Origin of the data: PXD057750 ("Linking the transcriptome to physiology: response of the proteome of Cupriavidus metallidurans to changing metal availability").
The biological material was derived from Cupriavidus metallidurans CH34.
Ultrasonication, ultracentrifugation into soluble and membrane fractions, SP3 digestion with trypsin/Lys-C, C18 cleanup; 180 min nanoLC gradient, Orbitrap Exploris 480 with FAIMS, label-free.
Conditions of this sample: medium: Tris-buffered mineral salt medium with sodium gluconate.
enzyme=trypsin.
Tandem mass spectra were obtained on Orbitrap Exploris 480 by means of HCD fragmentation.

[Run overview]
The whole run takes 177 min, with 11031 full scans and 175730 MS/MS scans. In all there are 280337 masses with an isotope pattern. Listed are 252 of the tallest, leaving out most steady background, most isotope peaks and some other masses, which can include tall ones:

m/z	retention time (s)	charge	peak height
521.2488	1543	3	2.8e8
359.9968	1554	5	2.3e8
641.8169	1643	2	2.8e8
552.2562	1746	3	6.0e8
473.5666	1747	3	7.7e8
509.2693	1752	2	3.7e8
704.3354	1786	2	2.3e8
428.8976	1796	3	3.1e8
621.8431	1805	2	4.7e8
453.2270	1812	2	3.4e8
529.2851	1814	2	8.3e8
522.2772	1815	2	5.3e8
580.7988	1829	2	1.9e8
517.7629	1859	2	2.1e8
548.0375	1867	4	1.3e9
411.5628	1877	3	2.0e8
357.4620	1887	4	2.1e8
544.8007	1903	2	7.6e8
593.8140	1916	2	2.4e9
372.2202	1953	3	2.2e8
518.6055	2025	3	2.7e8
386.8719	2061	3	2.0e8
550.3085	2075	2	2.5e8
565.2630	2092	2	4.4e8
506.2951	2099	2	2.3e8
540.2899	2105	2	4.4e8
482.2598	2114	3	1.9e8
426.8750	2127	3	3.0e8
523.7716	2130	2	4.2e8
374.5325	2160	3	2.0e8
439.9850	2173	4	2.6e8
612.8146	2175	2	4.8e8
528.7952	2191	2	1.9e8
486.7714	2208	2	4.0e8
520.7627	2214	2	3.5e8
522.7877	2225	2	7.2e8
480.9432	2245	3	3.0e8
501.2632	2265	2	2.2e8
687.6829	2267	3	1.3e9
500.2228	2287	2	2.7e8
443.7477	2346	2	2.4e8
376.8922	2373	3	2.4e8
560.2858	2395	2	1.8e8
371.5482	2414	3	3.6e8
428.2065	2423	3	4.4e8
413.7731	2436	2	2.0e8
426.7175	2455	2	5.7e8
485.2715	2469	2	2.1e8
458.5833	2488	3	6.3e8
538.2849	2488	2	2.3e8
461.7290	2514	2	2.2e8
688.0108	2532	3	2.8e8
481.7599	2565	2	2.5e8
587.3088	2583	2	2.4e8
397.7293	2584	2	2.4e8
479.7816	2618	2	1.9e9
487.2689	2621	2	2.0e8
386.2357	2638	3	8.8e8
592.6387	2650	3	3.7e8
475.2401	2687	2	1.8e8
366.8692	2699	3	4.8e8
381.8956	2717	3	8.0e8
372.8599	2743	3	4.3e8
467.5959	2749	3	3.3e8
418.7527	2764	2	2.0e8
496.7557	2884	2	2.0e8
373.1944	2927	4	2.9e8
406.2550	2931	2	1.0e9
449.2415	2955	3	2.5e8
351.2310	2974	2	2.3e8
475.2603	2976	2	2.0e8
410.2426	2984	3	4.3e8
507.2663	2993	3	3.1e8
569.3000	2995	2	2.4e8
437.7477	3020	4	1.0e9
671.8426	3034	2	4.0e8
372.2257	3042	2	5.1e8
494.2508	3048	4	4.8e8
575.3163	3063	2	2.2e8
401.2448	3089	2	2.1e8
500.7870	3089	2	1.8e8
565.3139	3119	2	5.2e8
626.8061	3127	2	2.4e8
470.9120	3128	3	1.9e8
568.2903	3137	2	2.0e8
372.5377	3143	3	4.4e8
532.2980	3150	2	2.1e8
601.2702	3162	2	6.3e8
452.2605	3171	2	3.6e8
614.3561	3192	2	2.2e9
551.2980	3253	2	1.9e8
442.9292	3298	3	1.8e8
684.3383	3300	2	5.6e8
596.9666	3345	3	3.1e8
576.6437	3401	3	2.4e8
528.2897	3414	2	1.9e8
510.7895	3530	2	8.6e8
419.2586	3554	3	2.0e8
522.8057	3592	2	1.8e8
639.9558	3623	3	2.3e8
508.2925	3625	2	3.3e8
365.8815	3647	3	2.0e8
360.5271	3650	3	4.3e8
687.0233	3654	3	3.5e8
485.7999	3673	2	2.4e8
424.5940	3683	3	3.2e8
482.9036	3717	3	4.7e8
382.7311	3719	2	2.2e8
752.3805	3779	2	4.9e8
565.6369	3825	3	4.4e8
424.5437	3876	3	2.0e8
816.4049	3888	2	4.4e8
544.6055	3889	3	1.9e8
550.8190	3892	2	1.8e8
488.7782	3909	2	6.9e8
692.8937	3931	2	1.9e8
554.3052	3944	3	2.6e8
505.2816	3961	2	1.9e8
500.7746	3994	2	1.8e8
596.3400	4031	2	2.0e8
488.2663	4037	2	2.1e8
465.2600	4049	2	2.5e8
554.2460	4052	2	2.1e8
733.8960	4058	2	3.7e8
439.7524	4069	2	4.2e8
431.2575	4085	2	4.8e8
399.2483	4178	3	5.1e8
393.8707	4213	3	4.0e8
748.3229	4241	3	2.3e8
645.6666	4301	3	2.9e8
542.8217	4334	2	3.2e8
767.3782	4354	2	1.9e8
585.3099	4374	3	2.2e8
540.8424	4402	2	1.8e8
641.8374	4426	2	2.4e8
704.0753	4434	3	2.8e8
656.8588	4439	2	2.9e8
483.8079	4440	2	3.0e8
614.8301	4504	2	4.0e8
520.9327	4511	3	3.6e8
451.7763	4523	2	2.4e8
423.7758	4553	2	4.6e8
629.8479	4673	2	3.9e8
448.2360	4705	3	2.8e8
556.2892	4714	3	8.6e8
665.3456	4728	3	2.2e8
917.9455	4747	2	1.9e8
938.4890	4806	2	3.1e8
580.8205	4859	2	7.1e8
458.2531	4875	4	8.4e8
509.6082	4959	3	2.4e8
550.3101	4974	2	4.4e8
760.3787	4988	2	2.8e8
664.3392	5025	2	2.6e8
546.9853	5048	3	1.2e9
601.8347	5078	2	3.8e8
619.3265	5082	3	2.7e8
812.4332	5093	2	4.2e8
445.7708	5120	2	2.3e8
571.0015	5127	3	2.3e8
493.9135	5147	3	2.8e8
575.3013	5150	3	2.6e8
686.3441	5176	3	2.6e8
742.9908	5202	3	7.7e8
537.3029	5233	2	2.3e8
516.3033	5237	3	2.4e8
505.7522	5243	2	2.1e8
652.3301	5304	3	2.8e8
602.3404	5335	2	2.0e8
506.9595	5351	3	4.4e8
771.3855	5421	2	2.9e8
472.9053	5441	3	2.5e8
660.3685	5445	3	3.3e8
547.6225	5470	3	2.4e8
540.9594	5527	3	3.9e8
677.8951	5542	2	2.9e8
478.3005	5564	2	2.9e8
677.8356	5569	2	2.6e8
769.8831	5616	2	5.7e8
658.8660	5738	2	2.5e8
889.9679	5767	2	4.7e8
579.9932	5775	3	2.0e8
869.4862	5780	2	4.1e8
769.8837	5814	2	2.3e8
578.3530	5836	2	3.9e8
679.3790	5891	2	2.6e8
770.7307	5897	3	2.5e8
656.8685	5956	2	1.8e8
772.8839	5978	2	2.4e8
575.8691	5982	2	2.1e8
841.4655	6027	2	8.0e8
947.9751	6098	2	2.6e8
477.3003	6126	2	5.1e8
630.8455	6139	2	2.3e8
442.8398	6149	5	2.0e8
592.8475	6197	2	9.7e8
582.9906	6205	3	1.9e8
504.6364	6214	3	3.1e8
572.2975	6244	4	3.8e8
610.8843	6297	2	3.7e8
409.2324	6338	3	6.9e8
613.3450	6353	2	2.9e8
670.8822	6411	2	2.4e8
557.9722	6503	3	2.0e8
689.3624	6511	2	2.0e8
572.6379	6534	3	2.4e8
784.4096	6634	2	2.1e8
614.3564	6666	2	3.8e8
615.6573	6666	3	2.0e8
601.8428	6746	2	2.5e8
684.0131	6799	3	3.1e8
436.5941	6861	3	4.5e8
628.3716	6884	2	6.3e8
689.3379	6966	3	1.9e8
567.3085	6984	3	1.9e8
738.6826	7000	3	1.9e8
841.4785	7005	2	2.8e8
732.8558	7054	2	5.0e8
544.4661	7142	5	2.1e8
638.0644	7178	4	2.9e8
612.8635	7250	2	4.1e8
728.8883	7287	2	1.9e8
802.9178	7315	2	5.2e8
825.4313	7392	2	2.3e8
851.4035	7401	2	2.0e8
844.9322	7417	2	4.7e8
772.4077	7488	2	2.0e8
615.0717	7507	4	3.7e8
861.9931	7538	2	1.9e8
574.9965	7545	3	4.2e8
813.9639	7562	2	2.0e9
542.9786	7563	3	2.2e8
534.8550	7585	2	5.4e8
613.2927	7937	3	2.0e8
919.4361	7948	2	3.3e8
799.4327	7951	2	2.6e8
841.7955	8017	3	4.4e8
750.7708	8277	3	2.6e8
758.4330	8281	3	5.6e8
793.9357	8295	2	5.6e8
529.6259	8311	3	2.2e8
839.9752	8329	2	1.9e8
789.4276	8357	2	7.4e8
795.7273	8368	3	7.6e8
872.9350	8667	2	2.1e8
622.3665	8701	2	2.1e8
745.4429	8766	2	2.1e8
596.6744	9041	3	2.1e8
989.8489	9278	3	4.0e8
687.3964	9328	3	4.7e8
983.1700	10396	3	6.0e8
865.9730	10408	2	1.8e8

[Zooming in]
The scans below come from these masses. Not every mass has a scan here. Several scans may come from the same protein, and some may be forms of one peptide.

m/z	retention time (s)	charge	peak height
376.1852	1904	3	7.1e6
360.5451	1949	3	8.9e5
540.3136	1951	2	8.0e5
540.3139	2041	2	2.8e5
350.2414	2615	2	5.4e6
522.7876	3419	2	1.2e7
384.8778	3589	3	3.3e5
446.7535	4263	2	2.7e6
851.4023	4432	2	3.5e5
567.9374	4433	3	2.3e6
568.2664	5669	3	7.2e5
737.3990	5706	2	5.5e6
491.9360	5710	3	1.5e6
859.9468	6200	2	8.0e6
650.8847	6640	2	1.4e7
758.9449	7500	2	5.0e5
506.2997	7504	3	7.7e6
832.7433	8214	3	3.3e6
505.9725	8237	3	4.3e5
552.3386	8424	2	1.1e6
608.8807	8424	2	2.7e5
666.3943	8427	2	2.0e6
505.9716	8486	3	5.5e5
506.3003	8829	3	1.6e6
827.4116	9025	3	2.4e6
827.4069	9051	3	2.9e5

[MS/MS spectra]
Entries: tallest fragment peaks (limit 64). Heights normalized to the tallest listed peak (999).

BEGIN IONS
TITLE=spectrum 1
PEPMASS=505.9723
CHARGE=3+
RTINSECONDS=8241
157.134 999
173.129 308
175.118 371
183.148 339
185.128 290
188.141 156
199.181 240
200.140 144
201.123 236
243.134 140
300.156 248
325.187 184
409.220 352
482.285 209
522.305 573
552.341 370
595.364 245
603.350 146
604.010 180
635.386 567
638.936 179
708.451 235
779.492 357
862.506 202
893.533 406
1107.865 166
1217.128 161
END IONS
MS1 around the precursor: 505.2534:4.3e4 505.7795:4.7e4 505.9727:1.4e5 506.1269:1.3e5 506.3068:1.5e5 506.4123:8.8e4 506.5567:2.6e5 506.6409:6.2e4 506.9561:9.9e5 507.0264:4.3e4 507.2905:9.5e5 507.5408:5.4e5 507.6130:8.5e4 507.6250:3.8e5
Annotated peaks: 175.118 = y1 +R; 482.285 = y4 +HGL; 595.364 = y5 +L; 708.451 = y6 +L; 779.492 = y7 +A; 893.533 = y8 +N; 552.341 = y10++ +PL; 185.128 = b2 +AI; 300.156 = b3 +D; 157.134 = a2; 325.187 = int(PLN)
Top hit: AIDLPLNALLHGLR
Assignment confidence: 99%

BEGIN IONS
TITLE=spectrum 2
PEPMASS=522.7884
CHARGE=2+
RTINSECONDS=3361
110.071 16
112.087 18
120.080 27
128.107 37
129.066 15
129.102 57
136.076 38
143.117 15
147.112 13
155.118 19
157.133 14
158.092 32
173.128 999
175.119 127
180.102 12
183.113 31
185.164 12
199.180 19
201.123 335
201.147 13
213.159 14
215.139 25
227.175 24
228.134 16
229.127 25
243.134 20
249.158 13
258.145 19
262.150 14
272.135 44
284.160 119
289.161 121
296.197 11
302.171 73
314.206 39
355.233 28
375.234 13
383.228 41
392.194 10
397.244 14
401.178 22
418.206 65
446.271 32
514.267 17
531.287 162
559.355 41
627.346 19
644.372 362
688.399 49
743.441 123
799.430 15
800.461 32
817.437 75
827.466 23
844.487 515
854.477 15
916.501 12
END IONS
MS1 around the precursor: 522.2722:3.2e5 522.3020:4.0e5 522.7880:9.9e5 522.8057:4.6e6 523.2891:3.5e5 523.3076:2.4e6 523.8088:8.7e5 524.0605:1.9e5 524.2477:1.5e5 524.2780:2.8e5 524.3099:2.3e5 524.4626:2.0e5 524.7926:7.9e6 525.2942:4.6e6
Annotated peaks: 175.119 = y1 +R; 262.150 = y2 +S; 375.234 = y3 +L; 446.271 = y4 +A; 559.355 = y5 +L; 688.399 = y6 +E; 817.437 = y7 +E; 916.501 = y8 +V; 129.066 = b2 +GA; 228.134 = b3 +V; 158.092 = y1-NH3; 799.430 = y7-H2O; 112.087 = imm R-NH3
Top hit: GAVEELALSR
Assignment confidence: 90%
Probable second peptide in the scan: TVTVLIENR, charge 2, m/z 522.81; its peaks: 201.123 = b2; 289.161 = y2; 302.171 = b3; 418.206 = y3; 531.287 = y4; 644.372 = y5; 743.441 = y6; 844.487 = y7

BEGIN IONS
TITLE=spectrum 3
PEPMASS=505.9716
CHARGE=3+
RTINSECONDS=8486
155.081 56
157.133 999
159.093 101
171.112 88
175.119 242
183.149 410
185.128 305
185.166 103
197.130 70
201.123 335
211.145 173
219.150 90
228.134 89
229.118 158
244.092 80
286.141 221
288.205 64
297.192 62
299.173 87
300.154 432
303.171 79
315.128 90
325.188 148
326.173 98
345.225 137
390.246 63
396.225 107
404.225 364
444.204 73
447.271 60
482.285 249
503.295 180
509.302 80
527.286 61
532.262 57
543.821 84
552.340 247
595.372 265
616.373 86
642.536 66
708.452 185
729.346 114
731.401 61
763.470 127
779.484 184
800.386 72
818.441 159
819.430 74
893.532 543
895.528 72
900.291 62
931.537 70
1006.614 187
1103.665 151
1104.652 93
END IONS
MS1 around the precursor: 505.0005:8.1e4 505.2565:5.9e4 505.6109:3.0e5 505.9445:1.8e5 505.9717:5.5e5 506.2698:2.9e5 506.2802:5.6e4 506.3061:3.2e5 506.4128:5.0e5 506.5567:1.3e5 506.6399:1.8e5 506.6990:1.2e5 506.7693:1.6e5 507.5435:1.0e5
The same precursor as scan 1, but 4 min later. Shared peaks include scan 1's b3, y1, y4, y5, y6, y7, y8 and y10++.
Annotated peaks: 175.119 = y1 +R; 288.205 = y2 +L; 345.225 = y3 +G; 482.285 = y4 +H; 595.372 = y5 +L; 708.452 = y6 +L; 779.484 = y7 +A; 390.246 = y7++; 893.532 = y8 +N; 447.271 = y8++; 1006.614 = y9 +L; 1103.665 = y10 +P; 552.340 = y10++; 185.128 = b2 +AI; 300.154 = b3 +D; 543.821 = y10-NH3++; 157.133 = a2; 171.112 = int(GL); 183.149 = int(LP-CO); 201.123 = int(ID-CO); 211.145 = int(LP); 228.134 = int(LN); 229.118 = int(ID); 299.173 = int(LNA); 325.188 = int(PLN); 326.173 = int(DLP); 396.225 = int(PLNA)
Top hit: AIDLPLNALLHGLR
Assignment confidence: 99%
Probable second peptide in the scan: GDLVQALSDLVTQR, charge 3, m/z 505.61; its peaks: 286.141 = b3; 404.225 = y3; 503.295 = y4; 731.401 = y6; 818.441 = y7

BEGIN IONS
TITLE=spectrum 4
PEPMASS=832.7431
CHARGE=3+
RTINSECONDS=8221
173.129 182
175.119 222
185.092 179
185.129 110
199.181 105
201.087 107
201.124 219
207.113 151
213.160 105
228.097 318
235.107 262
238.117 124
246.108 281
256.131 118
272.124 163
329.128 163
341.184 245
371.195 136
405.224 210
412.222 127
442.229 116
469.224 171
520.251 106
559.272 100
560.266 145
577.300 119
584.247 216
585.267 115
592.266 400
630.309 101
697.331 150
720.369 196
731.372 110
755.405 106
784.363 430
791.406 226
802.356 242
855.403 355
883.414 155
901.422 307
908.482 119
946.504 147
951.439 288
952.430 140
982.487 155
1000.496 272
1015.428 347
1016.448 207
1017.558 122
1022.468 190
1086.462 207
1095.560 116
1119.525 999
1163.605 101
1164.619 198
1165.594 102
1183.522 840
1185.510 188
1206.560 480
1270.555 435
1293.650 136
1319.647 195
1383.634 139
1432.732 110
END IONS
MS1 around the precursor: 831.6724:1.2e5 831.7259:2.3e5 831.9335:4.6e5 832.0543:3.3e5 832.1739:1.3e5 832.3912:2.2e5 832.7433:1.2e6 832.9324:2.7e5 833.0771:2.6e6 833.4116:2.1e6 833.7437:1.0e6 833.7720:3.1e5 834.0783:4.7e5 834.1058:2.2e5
Annotated peaks: 175.119 = y1 +R; 469.224 = y3 +M(ox)F; 584.247 = y4 +D; 697.331 = y5 +L; 784.363 = y6 +S; 855.403 = y7 +A; 1015.428 = y8 +C(cam); 1086.462 = y9 +A; 1183.522 = y10 +P; 592.266 = y10++; 1270.555 = y11 +S; 1383.634 = y12 +L; 246.108 = b3 +SAS; 559.272 = b6 +LAE; 630.309 = b7 +A; 802.356 = b9 +GD; 901.422 = b10 +V; 1000.496 = b11 +V; 405.224 = y3-CH4SO; 520.251 = y4-CH4SO; 720.369 = y6-CH4SO; 791.406 = y7-CH4SO; 951.439 = y8-CH4SO; 1022.468 = y9-CH4SO; 1119.525 = y10-CH4SO; 560.266 = y10-CH4SO++; 1206.560 = y11-CH4SO; 1319.647 = y12-CH4SO; 1432.732 = y13-CH4SO; 228.097 = b3-H2O; 341.184 = b4-H2O; 412.222 = b5-H2O; 883.414 = b10-H2O; 982.487 = b11-H2O; 1095.560 = b12-H2O; 173.129 = int(SL-CO); 185.092 = int(SP); 185.129 = int(LA); 201.087 = int(AE); 201.124 = int(SL); 213.160 = int(VL); 238.117 = int(SPA-H2O); 256.131 = int(SPA); 272.124 = int(AEA); 329.128 = int(PAC(cam))
Top hit: SASLAEAGDVVLLSPAC(cam)ASLDM(ox)FR
Assignment confidence: 99%

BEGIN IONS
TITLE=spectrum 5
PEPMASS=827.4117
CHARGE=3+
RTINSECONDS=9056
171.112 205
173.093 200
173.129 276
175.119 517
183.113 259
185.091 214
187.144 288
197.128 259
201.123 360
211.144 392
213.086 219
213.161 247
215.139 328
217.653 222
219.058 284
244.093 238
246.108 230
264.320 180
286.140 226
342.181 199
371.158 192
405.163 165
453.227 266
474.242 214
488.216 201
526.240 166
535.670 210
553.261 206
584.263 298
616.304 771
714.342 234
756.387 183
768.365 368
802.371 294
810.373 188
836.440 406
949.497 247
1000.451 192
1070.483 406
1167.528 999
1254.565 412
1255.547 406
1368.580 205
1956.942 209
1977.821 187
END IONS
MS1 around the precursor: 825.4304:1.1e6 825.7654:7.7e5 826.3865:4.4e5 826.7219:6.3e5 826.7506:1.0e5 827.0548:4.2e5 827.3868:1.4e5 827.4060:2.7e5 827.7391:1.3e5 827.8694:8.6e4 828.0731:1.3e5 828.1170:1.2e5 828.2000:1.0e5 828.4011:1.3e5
Against scan 4, this peptide measures about 15.99 Da lighter. Shared peaks include that scan's b3, b9 and y1. Moved by the same mass, divided by the ion's charge: scan 4's y3 to 453.227, y6 to 768.365, y9 to 1070.483, y10 to 1167.528, y10++ to 584.263.
Annotated peaks: 175.119 = y1 +R; 453.227 = y3 +MF; 768.365 = y6 +SLD; 1070.483 = y9 +AC(cam)A; 1167.528 = y10 +P; 584.263 = y10++; 1254.565 = y11 +S; 246.108 = b3 +SAS; 802.371 = b9; 244.093 = int(AGD)
Top hit: SASLAEAGDVVLLSPAC(cam)ASLDMFR
Assignment confidence: 90%

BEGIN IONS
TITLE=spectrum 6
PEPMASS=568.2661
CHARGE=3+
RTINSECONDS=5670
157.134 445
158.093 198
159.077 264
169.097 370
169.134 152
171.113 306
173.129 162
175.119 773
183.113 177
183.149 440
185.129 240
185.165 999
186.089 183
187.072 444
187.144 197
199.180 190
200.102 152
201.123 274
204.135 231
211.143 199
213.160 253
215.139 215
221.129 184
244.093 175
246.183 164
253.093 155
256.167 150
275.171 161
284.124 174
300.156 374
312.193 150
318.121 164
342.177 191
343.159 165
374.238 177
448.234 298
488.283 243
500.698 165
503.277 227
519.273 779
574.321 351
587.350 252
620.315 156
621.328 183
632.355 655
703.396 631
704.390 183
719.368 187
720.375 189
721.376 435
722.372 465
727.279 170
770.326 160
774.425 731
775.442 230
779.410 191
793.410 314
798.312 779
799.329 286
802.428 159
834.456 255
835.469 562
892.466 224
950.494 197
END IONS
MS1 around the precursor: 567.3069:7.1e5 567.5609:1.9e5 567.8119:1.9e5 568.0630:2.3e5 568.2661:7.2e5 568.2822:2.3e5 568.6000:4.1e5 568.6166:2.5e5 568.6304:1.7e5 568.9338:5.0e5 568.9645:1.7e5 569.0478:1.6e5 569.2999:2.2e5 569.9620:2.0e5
Annotated peaks: 175.119 = y1 +R; 448.234 = y3 +LC(cam); 519.273 = y4 +A; 632.355 = y5 +L; 703.396 = y6 +A; 774.425 = y7 +A; 727.279 = b7; 798.312 = b8 +A; 500.698 = b10++ +MA; 158.093 = y1-NH3; 318.121 = y2-NH3; 770.326 = a8; 256.167 = int(AAL)
Top hit: GMHNATN(deam)AMAALALC(cam)R
Assignment confidence: 55%
Competing matches: GMHN(deam)ATNAMAALALC(cam)R (confidence 40%)
The site of the modification is ambiguous.

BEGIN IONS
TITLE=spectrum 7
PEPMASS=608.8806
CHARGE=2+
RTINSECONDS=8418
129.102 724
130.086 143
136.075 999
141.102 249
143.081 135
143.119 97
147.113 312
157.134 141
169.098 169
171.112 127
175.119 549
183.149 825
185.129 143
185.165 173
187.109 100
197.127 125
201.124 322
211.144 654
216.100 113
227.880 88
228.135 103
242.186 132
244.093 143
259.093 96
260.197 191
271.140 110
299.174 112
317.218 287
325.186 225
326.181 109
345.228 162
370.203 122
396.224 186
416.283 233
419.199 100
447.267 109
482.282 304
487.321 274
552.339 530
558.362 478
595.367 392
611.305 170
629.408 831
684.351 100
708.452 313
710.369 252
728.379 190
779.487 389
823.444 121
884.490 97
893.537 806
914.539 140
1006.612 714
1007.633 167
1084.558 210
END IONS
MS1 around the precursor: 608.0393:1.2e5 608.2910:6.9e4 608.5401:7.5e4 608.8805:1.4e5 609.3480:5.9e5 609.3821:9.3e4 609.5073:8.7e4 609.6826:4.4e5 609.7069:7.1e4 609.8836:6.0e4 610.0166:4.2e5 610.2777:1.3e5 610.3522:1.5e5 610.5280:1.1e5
Compared with scan 3, this peptide measures about 299.15 Da lighter. Shared peaks include that scan's y4, y5, y6, y7, y8, y8++, y9 and y10++.
Annotated peaks: 175.119 = y1 +R; 345.228 = y3 +GL; 482.282 = y4 +H; 595.367 = y5 +L; 708.452 = y6 +L; 779.487 = y7 +A; 893.537 = y8 +N; 447.267 = y8++; 1006.612 = y9 +L; 552.339 = y10++ +P; 211.144 = b2 +LP; 183.149 = a2; 299.174 = int(LNA); 325.186 = int(PLN); 396.224 = int(PLNA)
Top hit: LPLNALLHGLR
Assignment confidence: 99%

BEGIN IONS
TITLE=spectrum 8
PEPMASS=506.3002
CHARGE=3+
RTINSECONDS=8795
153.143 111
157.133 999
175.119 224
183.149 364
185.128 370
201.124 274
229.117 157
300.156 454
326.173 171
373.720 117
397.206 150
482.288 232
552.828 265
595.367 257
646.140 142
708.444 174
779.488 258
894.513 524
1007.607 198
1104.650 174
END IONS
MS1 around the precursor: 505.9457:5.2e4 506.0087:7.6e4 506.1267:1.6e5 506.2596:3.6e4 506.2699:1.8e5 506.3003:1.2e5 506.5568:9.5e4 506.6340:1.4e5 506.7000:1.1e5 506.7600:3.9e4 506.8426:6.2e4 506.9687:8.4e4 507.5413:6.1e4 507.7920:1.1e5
Compared with scan 1, the neutral mass is about 0.98 Da heavier. Shared peaks include that scan's b2, b3, y1, y4, y5, y6 and y7. Shifted by that mass, divided by the ion's charge: scan 1's y8 to 894.513, y10++ to 552.828.
Annotated peaks: 175.119 = y1 +R; 482.288 = y4 +HGL; 595.367 = y5 +L; 708.444 = y6 +L; 779.488 = y7 +A; 894.513 = y8 +N(deam); 1007.607 = y9 +L; 1104.650 = y10 +P; 552.828 = y10++; 185.128 = b2 +AI; 300.156 = b3 +D; 157.133 = a2; 201.124 = int(ID-CO); 229.117 = int(ID); 326.173 = int(DLP); 397.206 = int(PLN(deam)A)
Top hit: AIDLPLN(deam)ALLHGLR
Assignment confidence: 99%

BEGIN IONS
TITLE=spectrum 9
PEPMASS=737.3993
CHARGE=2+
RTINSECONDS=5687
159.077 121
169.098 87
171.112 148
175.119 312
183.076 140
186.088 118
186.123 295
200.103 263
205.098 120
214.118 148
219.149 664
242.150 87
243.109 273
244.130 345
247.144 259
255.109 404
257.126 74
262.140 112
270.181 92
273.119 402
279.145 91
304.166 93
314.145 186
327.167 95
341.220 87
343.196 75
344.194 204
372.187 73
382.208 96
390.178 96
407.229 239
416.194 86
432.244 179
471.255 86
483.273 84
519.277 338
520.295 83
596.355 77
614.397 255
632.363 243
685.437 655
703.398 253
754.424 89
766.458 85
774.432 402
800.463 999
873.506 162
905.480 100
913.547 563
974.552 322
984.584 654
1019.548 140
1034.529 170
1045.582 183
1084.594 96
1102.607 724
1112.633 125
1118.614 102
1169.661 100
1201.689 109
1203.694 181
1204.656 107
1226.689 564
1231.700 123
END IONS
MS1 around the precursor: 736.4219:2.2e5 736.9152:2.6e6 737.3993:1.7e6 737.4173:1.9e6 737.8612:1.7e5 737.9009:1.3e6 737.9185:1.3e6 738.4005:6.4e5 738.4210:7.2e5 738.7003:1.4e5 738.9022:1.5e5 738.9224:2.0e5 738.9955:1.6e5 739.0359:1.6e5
Annotated peaks: 262.140 = y2 +DK; 432.244 = y4 +GL; 519.277 = y5 +S; 632.363 = y6 +L; 703.398 = y7 +A; 774.432 = y8 +A; 873.506 = y9 +V; 974.552 = y10 +T; 1045.582 = y11 +A; 1102.607 = y12 +G; 1201.689 = y13 +V; 159.077 = b2 +GT; 273.119 = b3 +N; 372.187 = b4 +V; 244.130 = y2-H2O; 1084.594 = y12-H2O; 255.109 = b3-H2O; 344.194 = a4; 242.150 = int(VAA); 343.196 = int(ATVA)
Top hit: GTNVGATVAALSGLDK
Assignment confidence: 99%

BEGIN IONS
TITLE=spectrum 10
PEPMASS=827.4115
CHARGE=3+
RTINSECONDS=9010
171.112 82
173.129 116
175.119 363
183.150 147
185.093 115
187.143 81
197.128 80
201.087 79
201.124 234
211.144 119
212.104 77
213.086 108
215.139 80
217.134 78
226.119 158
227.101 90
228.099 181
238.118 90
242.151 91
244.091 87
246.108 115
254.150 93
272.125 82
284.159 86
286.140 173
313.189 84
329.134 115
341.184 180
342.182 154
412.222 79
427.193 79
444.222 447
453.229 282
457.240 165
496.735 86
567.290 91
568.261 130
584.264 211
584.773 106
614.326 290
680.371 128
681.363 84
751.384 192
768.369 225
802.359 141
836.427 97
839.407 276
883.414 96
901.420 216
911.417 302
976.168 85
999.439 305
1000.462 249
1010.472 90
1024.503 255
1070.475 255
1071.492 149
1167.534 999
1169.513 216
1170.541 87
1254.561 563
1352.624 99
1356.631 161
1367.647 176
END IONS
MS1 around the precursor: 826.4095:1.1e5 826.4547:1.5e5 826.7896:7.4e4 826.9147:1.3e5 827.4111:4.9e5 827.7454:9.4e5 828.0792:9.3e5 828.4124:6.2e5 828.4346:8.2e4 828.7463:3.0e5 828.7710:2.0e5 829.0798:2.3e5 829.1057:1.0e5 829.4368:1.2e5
The same precursor as scan 5. Shared peaks include that scan's b9, y1, y3, y6, y9, y10, y10++ and y11.
Annotated peaks: 175.119 = y1 +R; 453.229 = y3 +MF; 568.261 = y4 +D; 768.369 = y6 +SL; 839.407 = y7 +A; 999.439 = y8 +C(cam); 1070.475 = y9 +A; 1167.534 = y10 +P; 584.264 = y10++; 1254.561 = y11 +S; 1367.647 = y12 +L; 246.108 = b3 +SAS; 802.359 = b9; 901.420 = b10 +V; 228.099 = b3-H2O; 341.184 = b4-H2O; 412.222 = b5-H2O; 883.414 = b10-H2O; 173.129 = int(SL-CO); 185.093 = int(SP); 201.087 = int(AE); 201.124 = int(SL); 244.091 = int(AGD); 272.125 = int(AEA)
Top hit: SASLAEAGDVVLLSPAC(cam)ASLDMFR
Assignment confidence: 99%

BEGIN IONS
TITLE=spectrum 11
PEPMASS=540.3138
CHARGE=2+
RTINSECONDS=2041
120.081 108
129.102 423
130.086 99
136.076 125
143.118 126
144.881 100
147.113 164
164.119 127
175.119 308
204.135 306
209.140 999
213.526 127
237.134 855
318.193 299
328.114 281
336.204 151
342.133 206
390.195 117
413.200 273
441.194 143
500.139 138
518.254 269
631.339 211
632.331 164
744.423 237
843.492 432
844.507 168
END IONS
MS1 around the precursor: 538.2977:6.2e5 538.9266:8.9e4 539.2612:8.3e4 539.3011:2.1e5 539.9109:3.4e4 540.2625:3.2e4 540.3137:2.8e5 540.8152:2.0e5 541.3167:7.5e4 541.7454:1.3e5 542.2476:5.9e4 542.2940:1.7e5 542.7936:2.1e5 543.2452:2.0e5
Annotated peaks: 147.113 = y1 +K; 204.135 = y2 +G; 390.195 = y4 +GE; 518.254 = y6 +AG; 631.339 = y7 +I; 744.423 = y8 +L; 843.492 = y9 +V; 237.134 = b2 +HV; 336.204 = b3 +V; 129.102 = y1-H2O; 130.086 = y1-NH3; 318.193 = b3-H2O; 209.140 = a2
Top hit: HVVLIAGGEGK
Assignment confidence: 99%

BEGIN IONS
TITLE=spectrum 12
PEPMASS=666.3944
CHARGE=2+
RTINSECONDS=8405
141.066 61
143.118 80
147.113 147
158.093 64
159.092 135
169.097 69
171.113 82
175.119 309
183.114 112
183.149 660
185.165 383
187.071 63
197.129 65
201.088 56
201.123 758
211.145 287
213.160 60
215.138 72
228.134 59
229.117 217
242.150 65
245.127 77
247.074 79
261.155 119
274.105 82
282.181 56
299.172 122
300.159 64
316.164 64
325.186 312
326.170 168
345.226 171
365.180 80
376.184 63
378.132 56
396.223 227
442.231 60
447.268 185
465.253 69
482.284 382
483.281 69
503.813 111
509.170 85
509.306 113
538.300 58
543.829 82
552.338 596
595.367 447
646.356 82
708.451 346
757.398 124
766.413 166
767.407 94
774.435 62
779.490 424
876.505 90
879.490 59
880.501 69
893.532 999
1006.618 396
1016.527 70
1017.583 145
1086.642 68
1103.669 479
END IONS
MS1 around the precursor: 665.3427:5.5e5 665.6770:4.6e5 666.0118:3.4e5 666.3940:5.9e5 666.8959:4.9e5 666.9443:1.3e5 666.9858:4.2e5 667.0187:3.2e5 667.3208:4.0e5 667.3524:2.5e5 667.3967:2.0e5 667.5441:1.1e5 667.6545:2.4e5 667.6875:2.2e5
Compared with scan 7, this peptide measures about 115.03 Da heavier. Shared peaks include scan 7's y4, y5, y6, y7, y8, y8++, y9 and y10++. Shifted by that mass: scan 7's b2 to 326.170 (b3 here).
Annotated peaks: 175.119 = y1 +R; 345.226 = y3 +GL; 482.284 = y4 +H; 595.367 = y5 +L; 708.451 = y6 +L; 779.490 = y7 +A; 893.532 = y8 +N; 447.268 = y8++; 1006.618 = y9 +L; 503.813 = y9++; 1103.669 = y10 +P; 552.338 = y10++; 229.117 = b2 +DL; 326.170 = b3 +P; 158.093 = y1-NH3; 465.253 = y4-NH3; 876.505 = y8-NH3; 1086.642 = y10-NH3; 543.829 = y10-NH3++; 201.123 = a2; 143.118 = int(GL-CO); 171.113 = int(GL); 183.149 = int(LP-CO); 211.145 = int(LP); 228.134 = int(LN); 299.172 = int(LNA); 325.186 = int(PLN); 396.223 = int(PLNA); 509.306 = int(PLNAL)
Top hit: DLPLNALLHGLR
Assignment confidence: 99%

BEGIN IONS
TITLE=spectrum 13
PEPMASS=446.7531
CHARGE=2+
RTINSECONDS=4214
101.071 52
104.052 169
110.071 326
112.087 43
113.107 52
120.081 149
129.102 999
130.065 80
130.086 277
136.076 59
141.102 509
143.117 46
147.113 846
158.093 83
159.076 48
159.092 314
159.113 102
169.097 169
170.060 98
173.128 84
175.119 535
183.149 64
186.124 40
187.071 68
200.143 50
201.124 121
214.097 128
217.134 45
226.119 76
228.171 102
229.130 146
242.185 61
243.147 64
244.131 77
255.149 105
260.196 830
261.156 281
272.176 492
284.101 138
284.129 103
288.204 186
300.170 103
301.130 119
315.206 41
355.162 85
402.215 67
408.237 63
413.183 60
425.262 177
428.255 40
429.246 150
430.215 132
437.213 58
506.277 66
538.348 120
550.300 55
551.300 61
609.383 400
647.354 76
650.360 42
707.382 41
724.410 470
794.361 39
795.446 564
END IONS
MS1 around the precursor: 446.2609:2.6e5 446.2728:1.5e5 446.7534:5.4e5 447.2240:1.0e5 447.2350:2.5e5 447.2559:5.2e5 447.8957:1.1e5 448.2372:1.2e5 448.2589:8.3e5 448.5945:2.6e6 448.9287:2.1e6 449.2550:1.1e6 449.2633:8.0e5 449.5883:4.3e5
Annotated peaks: 175.119 = y1 +R; 288.204 = y2 +I; 425.262 = y3 +H; 538.348 = y4 +L; 609.383 = y5 +A; 724.410 = y6 +D; 795.446 = y7 +A; 169.097 = b2 +PA; 355.162 = b4 +DA; 158.093 = y1-NH3; 408.237 = y3-NH3; 707.382 = y6-NH3; 141.102 = a2; 437.213 = int(DALH); 110.071 = imm H; 112.087 = imm R-NH3
Top hit: PADALHIR
Assignment confidence: 99%

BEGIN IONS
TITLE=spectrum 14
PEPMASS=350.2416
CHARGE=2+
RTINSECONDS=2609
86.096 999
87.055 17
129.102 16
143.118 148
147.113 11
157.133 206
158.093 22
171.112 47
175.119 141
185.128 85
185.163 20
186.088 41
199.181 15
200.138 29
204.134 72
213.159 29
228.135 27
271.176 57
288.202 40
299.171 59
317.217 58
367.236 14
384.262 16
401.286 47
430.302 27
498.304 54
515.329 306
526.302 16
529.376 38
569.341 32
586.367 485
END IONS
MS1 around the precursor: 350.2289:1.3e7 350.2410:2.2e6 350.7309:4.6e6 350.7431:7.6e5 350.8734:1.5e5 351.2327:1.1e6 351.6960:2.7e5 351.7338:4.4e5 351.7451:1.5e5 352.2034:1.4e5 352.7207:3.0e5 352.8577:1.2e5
Annotated peaks: 147.113 = y1 +K; 204.134 = y2 +G; 317.217 = y3 +I; 430.302 = y4 +L; 529.376 = y5 +V; 171.112 = b2 +AV; 129.102 = y1-H2O; 143.118 = a2; 213.159 = int(VL); 86.096 = imm L/I
Top hit: AVVLIGK
Assignment confidence: 85%
Competing matches: other (confidence 15%)

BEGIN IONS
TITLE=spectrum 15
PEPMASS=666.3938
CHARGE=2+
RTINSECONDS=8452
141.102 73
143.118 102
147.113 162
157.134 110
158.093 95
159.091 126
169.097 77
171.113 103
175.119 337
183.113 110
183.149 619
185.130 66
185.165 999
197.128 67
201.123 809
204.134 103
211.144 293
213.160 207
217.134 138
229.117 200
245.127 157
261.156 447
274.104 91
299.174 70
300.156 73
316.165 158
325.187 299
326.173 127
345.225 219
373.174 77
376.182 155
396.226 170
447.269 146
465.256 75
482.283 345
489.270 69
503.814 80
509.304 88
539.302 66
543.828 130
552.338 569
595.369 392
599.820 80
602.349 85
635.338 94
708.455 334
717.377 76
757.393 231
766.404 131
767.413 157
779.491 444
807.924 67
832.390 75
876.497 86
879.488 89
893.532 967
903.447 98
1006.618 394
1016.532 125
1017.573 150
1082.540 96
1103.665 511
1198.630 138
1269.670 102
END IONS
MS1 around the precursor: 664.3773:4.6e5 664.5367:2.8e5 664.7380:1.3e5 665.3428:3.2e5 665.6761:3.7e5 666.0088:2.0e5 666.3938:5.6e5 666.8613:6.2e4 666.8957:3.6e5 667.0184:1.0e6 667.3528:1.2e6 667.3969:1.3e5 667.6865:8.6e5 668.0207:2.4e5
Same precursor as scan 12. The peaks in common include that scan's y6, y7, y8, y8++, y9, y9++, y10 and y10++.
Annotated peaks: 175.119 = y1 +R; 345.225 = y3 +GL; 482.283 = y4 +H; 595.369 = y5 +L; 708.455 = y6 +L; 779.491 = y7 +A; 893.532 = y8 +N; 447.269 = y8++; 1006.618 = y9 +L; 503.814 = y9++; 1103.665 = y10 +P; 552.338 = y10++; 229.117 = b2 +DL; 326.173 = b3 +P; 158.093 = y1-NH3; 465.256 = y4-NH3; 876.497 = y8-NH3; 543.828 = y10-NH3++; 201.123 = a2; 143.118 = int(GL-CO); 157.134 = int(AL-CO); 171.113 = int(GL); 183.149 = int(LP-CO); 185.130 = int(AL); 211.144 = int(LP); 299.174 = int(LNA); 325.187 = int(PLN); 396.226 = int(PLNA)
Top hit: DLPLNALLHGLR
Assignment confidence: 99%

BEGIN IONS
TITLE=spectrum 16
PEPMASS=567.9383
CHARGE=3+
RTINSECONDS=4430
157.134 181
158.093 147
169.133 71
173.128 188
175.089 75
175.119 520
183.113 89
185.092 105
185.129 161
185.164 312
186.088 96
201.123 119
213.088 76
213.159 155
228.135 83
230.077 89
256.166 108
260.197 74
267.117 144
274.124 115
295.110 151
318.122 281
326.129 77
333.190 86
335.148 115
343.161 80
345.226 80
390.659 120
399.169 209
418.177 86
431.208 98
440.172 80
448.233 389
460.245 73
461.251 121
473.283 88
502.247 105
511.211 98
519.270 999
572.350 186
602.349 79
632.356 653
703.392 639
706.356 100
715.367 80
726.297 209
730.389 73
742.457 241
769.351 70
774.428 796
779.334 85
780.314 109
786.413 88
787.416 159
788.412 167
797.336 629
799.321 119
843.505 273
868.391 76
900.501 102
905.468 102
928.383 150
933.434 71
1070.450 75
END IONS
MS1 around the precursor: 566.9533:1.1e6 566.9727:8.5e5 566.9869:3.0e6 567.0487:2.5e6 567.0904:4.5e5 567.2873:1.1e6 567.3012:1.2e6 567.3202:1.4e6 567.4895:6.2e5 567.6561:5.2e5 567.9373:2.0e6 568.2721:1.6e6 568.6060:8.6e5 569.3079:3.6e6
Annotated peaks: 175.119 = y1 +R; 335.148 = y2 +C(cam); 448.233 = y3 +L; 519.270 = y4 +A; 632.356 = y5 +L; 703.392 = y6 +A; 774.428 = y7 +A; 905.468 = y8 +M; 326.129 = b3 +GMH; 440.172 = b4 +N; 511.211 = b5 +A; 726.297 = b7 +TN; 797.336 = b8 +A; 399.169 = b8++; 928.383 = b9 +M; 1070.450 = b11 +AA; 158.093 = y1-NH3; 318.122 = y2-NH3; 431.208 = y3-NH3; 502.247 = y4-NH3; 780.314 = b8-NH3; 390.659 = b8-NH3++; 157.134 = int(AL-CO); 185.129 = int(AL); 186.088 = int(NA); 256.166 = int(AAL); 418.177 = int(TNAM)
Top hit: GMHNATNAMAALALC(cam)R
Assignment confidence: 99%

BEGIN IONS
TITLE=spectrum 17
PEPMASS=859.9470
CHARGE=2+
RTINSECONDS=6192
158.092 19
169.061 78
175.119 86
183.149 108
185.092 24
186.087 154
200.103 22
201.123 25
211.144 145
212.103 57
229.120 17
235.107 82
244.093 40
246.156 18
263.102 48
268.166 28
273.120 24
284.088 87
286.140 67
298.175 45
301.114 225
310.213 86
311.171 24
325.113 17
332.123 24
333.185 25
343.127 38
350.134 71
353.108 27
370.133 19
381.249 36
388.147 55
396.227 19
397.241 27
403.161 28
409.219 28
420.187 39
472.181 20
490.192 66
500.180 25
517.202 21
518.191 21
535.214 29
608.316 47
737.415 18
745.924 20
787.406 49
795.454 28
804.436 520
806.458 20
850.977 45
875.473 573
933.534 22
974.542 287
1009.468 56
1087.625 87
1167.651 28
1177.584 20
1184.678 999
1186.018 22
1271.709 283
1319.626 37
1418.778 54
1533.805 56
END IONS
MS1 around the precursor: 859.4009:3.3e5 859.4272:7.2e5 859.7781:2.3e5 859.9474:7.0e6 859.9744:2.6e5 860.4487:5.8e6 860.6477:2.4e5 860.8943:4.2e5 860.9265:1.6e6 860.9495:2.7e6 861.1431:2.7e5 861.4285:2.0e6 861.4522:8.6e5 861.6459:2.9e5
Annotated peaks: 175.119 = y1 +R; 246.156 = y2 +A; 409.219 = y3 +Y; 608.316 = y5 +AQ; 804.436 = y7 +PV; 875.473 = y8 +A; 974.542 = y9 +V; 1087.625 = y10 +L; 1184.678 = y11 +P; 1271.709 = y12 +S; 1418.778 = y13 +F; 1533.805 = y14 +D; 186.087 = b2 +GQ; 301.114 = b3 +D; 535.214 = b5 +FS; 787.406 = y7-NH3; 1167.651 = y11-NH3; 169.061 = b2-NH3; 284.088 = b3-NH3; 517.202 = b5-H2O; 518.191 = b5-NH3; 158.092 = a2; 273.120 = a3; 183.149 = int(PL-CO); 185.092 = int(SP); 200.103 = int(AQ); 211.144 = int(PL); 235.107 = int(FS); 244.093 = int(QD); 263.102 = int(DF); 268.166 = int(VAP); 298.175 = int(SPL); 310.213 = int(PLV); 332.123 = int(DFS-H2O); 350.134 = int(DFS); 381.249 = int(PLVA); 396.227 = int(PVAQ); 397.241 = int(SPLV)
Top hit: GQDFSPLVAPVAQYAR
Assignment confidence: 99%

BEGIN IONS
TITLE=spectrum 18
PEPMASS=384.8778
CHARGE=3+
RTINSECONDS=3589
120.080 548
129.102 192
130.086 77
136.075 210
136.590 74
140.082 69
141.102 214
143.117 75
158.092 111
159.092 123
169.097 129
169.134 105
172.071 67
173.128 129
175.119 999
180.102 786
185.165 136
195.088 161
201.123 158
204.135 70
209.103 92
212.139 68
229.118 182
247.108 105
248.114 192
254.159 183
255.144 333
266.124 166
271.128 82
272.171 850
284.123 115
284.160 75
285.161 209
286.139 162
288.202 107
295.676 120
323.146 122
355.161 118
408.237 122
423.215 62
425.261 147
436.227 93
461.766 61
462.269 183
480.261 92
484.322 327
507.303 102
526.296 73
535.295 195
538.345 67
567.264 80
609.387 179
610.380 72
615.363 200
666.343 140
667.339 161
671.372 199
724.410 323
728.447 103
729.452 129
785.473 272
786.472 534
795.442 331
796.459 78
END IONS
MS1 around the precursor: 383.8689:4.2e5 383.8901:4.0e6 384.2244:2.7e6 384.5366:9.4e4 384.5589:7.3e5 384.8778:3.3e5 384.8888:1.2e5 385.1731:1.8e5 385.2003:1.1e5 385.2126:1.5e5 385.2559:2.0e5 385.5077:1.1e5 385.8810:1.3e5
Compared with scan 13, the neutral mass is about 260.12 Da heavier. Shared peaks include scan 13's y1, y2, y3, y4, y5, y6 and y7.
Annotated peaks: 175.119 = y1 +R; 288.202 = y2 +I; 425.261 = y3 +H; 538.345 = y4 +L; 609.387 = y5 +A; 724.410 = y6 +D; 795.442 = y7 +A; 158.092 = y1-NH3; 408.237 = y3-NH3
Top hit: LM(ox)PADALHIR
Assignment confidence: 99%
Probable second peptide in the scan: VGAHGLMVIPR, charge 3, m/z 383.89; its peaks: 272.171 = y2; 484.322 = y4; 535.295 = b6; 615.363 = y5; 728.447 = y6; 785.473 = y7

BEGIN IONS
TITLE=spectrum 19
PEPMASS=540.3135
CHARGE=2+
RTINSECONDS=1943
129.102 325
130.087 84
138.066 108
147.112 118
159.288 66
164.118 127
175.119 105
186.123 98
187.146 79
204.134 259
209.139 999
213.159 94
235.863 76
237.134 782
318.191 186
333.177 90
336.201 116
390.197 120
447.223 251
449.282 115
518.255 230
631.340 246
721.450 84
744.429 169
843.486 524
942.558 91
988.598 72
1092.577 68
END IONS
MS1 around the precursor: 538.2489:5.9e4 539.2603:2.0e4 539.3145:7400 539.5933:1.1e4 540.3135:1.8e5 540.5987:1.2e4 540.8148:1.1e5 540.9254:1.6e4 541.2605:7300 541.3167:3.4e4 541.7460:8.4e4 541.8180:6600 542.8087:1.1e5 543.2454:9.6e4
The same precursor as scan 11, but 2 min earlier. The peaks in common include that scan's b3, y1, y2, y4, y6, y7, y8 and y9.
Annotated peaks: 147.112 = y1 +K; 204.134 = y2 +G; 333.177 = y3 +E; 390.197 = y4 +G; 447.223 = y5 +G; 518.255 = y6 +A; 631.340 = y7 +I; 744.429 = y8 +L; 843.486 = y9 +V; 942.558 = y10 +V; 237.134 = b2 +HV; 336.201 = b3 +V; 449.282 = b4 +L; 129.102 = y1-H2O; 130.087 = y1-NH3; 186.123 = y2-H2O; 318.191 = b3-H2O; 209.139 = a2; 213.159 = int(VL)
Top hit: HVVLIAGGEGK
Assignment confidence: 99%

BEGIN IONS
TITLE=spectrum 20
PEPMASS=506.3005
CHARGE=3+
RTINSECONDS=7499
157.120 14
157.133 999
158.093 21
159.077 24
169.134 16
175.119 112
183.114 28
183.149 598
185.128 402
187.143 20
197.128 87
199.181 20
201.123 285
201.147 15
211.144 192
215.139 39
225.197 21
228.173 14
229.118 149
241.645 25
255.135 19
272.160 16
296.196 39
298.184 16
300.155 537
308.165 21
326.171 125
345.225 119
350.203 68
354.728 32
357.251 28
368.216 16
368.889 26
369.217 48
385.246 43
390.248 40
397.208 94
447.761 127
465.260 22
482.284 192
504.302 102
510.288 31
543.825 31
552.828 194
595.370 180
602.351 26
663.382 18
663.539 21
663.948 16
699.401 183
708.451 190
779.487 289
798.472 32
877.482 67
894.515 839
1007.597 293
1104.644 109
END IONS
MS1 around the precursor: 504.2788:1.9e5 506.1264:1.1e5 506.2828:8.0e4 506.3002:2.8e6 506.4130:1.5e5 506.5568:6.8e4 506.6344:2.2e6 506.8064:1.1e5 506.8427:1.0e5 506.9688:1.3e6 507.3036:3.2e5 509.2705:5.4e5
The same precursor as scan 8, but 22 min earlier. Shared peaks include scan 8's y4, y5, y6, y7, y8, y9, y10 and y10++.
Annotated peaks: 175.119 = y1 +R; 345.225 = y3 +GL; 482.284 = y4 +H; 241.645 = y4++; 595.370 = y5 +L; 298.184 = y5++; 708.451 = y6 +L; 354.728 = y6++; 779.487 = y7 +A; 390.248 = y7++; 894.515 = y8 +N(deam); 447.761 = y8++; 1007.597 = y9 +L; 504.302 = y9++; 1104.644 = y10 +P; 552.828 = y10++; 185.128 = b2 +AI; 300.155 = b3 +D; 510.288 = b5 +LP; 158.093 = y1-NH3; 465.260 = y4-NH3; 877.482 = y8-NH3; 663.382 = b13-NH3++; 157.133 = a2; 272.160 = a3; 183.149 = int(LP-CO); 201.123 = int(ID-CO); 211.144 = int(LP); 229.118 = int(ID); 326.171 = int(DLP); 397.208 = int(PLN(deam)A)
Top hit: AIDLPLN(deam)ALLHGLR
Assignment confidence: 99%

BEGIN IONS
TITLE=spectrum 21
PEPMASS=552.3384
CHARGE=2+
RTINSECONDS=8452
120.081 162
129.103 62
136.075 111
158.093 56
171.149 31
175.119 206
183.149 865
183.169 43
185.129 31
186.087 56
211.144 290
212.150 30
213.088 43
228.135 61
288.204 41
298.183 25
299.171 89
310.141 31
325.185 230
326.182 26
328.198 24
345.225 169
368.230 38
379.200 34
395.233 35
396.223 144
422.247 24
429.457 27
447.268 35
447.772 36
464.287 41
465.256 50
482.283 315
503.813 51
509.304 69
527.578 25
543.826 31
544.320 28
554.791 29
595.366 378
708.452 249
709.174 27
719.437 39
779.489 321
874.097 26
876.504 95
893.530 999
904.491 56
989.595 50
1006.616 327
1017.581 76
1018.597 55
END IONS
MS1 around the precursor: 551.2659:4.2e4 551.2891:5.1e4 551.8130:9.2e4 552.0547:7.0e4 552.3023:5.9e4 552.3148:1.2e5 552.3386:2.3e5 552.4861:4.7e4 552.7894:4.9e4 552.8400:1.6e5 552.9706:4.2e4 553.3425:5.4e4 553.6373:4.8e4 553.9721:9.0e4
Compared with scan 7, the neutral mass is about 113.08 Da lighter. The two peak together, so the shorter may have broken off the longer in the ion source. Shared peaks include that scan's y3, y4, y5, y6, y7, y8, y8++ and y9.
Annotated peaks: 175.119 = y1 +R; 288.204 = y2 +L; 345.225 = y3 +G; 482.283 = y4 +H; 595.366 = y5 +L; 298.183 = y5++; 708.452 = y6 +L; 779.489 = y7 +A; 893.530 = y8 +N; 447.268 = y8++; 1006.616 = y9 +L; 503.813 = y9++; 211.144 = b2 +PL; 325.185 = b3 +N; 396.223 = b4 +A; 509.304 = b5 +L; 158.093 = y1-NH3; 328.198 = y3-NH3; 465.256 = y4-NH3; 876.504 = y8-NH3; 989.595 = y9-NH3; 379.200 = b4-NH3; 183.149 = a2; 368.230 = a4; 543.826 = precursor-NH3++; 185.129 = int(AL); 186.087 = int(NA); 228.135 = int(LN); 299.171 = int(LNA); 212.150 = b2 isotope; 447.772 = y8++ isotope
Top hit: PLNALLHGLR
Assignment confidence: 99%

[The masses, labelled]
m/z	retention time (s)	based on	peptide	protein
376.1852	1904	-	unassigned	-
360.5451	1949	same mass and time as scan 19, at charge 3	HVVLIAGGEGK	murD
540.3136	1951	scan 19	HVVLIAGGEGK	murD
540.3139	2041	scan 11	HVVLIAGGEGK	murD
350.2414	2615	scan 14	AVVLIGK	murD
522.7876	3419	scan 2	GAVEELALSR	murD
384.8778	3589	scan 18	LM(ox)PADALHIR	murD
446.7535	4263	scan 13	PADALHIR	murD
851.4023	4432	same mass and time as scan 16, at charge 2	GMHNATNAMAALALC(cam)R	murD
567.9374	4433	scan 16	GMHNATNAMAALALC(cam)R	murD
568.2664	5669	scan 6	GMHNATN(deam)AMAALALC(cam)R (site uncertain)	murD
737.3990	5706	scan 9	GTNVGATVAALSGLDK	murD
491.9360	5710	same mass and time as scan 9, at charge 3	GTNVGATVAALSGLDK	murD
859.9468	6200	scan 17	GQDFSPLVAPVAQYAR	murD
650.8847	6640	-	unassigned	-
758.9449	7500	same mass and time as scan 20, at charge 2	AIDLPLN(deam)ALLHGLR	murD
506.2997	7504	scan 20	AIDLPLN(deam)ALLHGLR	murD
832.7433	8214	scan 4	SASLAEAGDVVLLSPAC(cam)ASLDM(ox)FR	murD
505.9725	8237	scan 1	AIDLPLNALLHGLR	murD
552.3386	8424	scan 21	PLNALLHGLR	murD
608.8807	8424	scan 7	LPLNALLHGLR	murD
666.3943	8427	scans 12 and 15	DLPLNALLHGLR	murD
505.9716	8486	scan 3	AIDLPLNALLHGLR	murD
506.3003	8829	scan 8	AIDLPLN(deam)ALLHGLR	murD
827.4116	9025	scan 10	SASLAEAGDVVLLSPAC(cam)ASLDMFR	murD
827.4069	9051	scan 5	SASLAEAGDVVLLSPAC(cam)ASLDMFR	murD

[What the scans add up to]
- Scans 1, 2, 3, 4, 5, 6, 7, 8, 9, 10, 11, 12, 13, 14, 15, 16, 17, 18, 19, 20 and 21: 13 peptides of UDP-N-acetylmuramoylalanine--D-glutamate ligase (murD, Q1LIM4). These scans cover residues 314-353, 379-428, 457-480 and 491-500 of its 504 residues.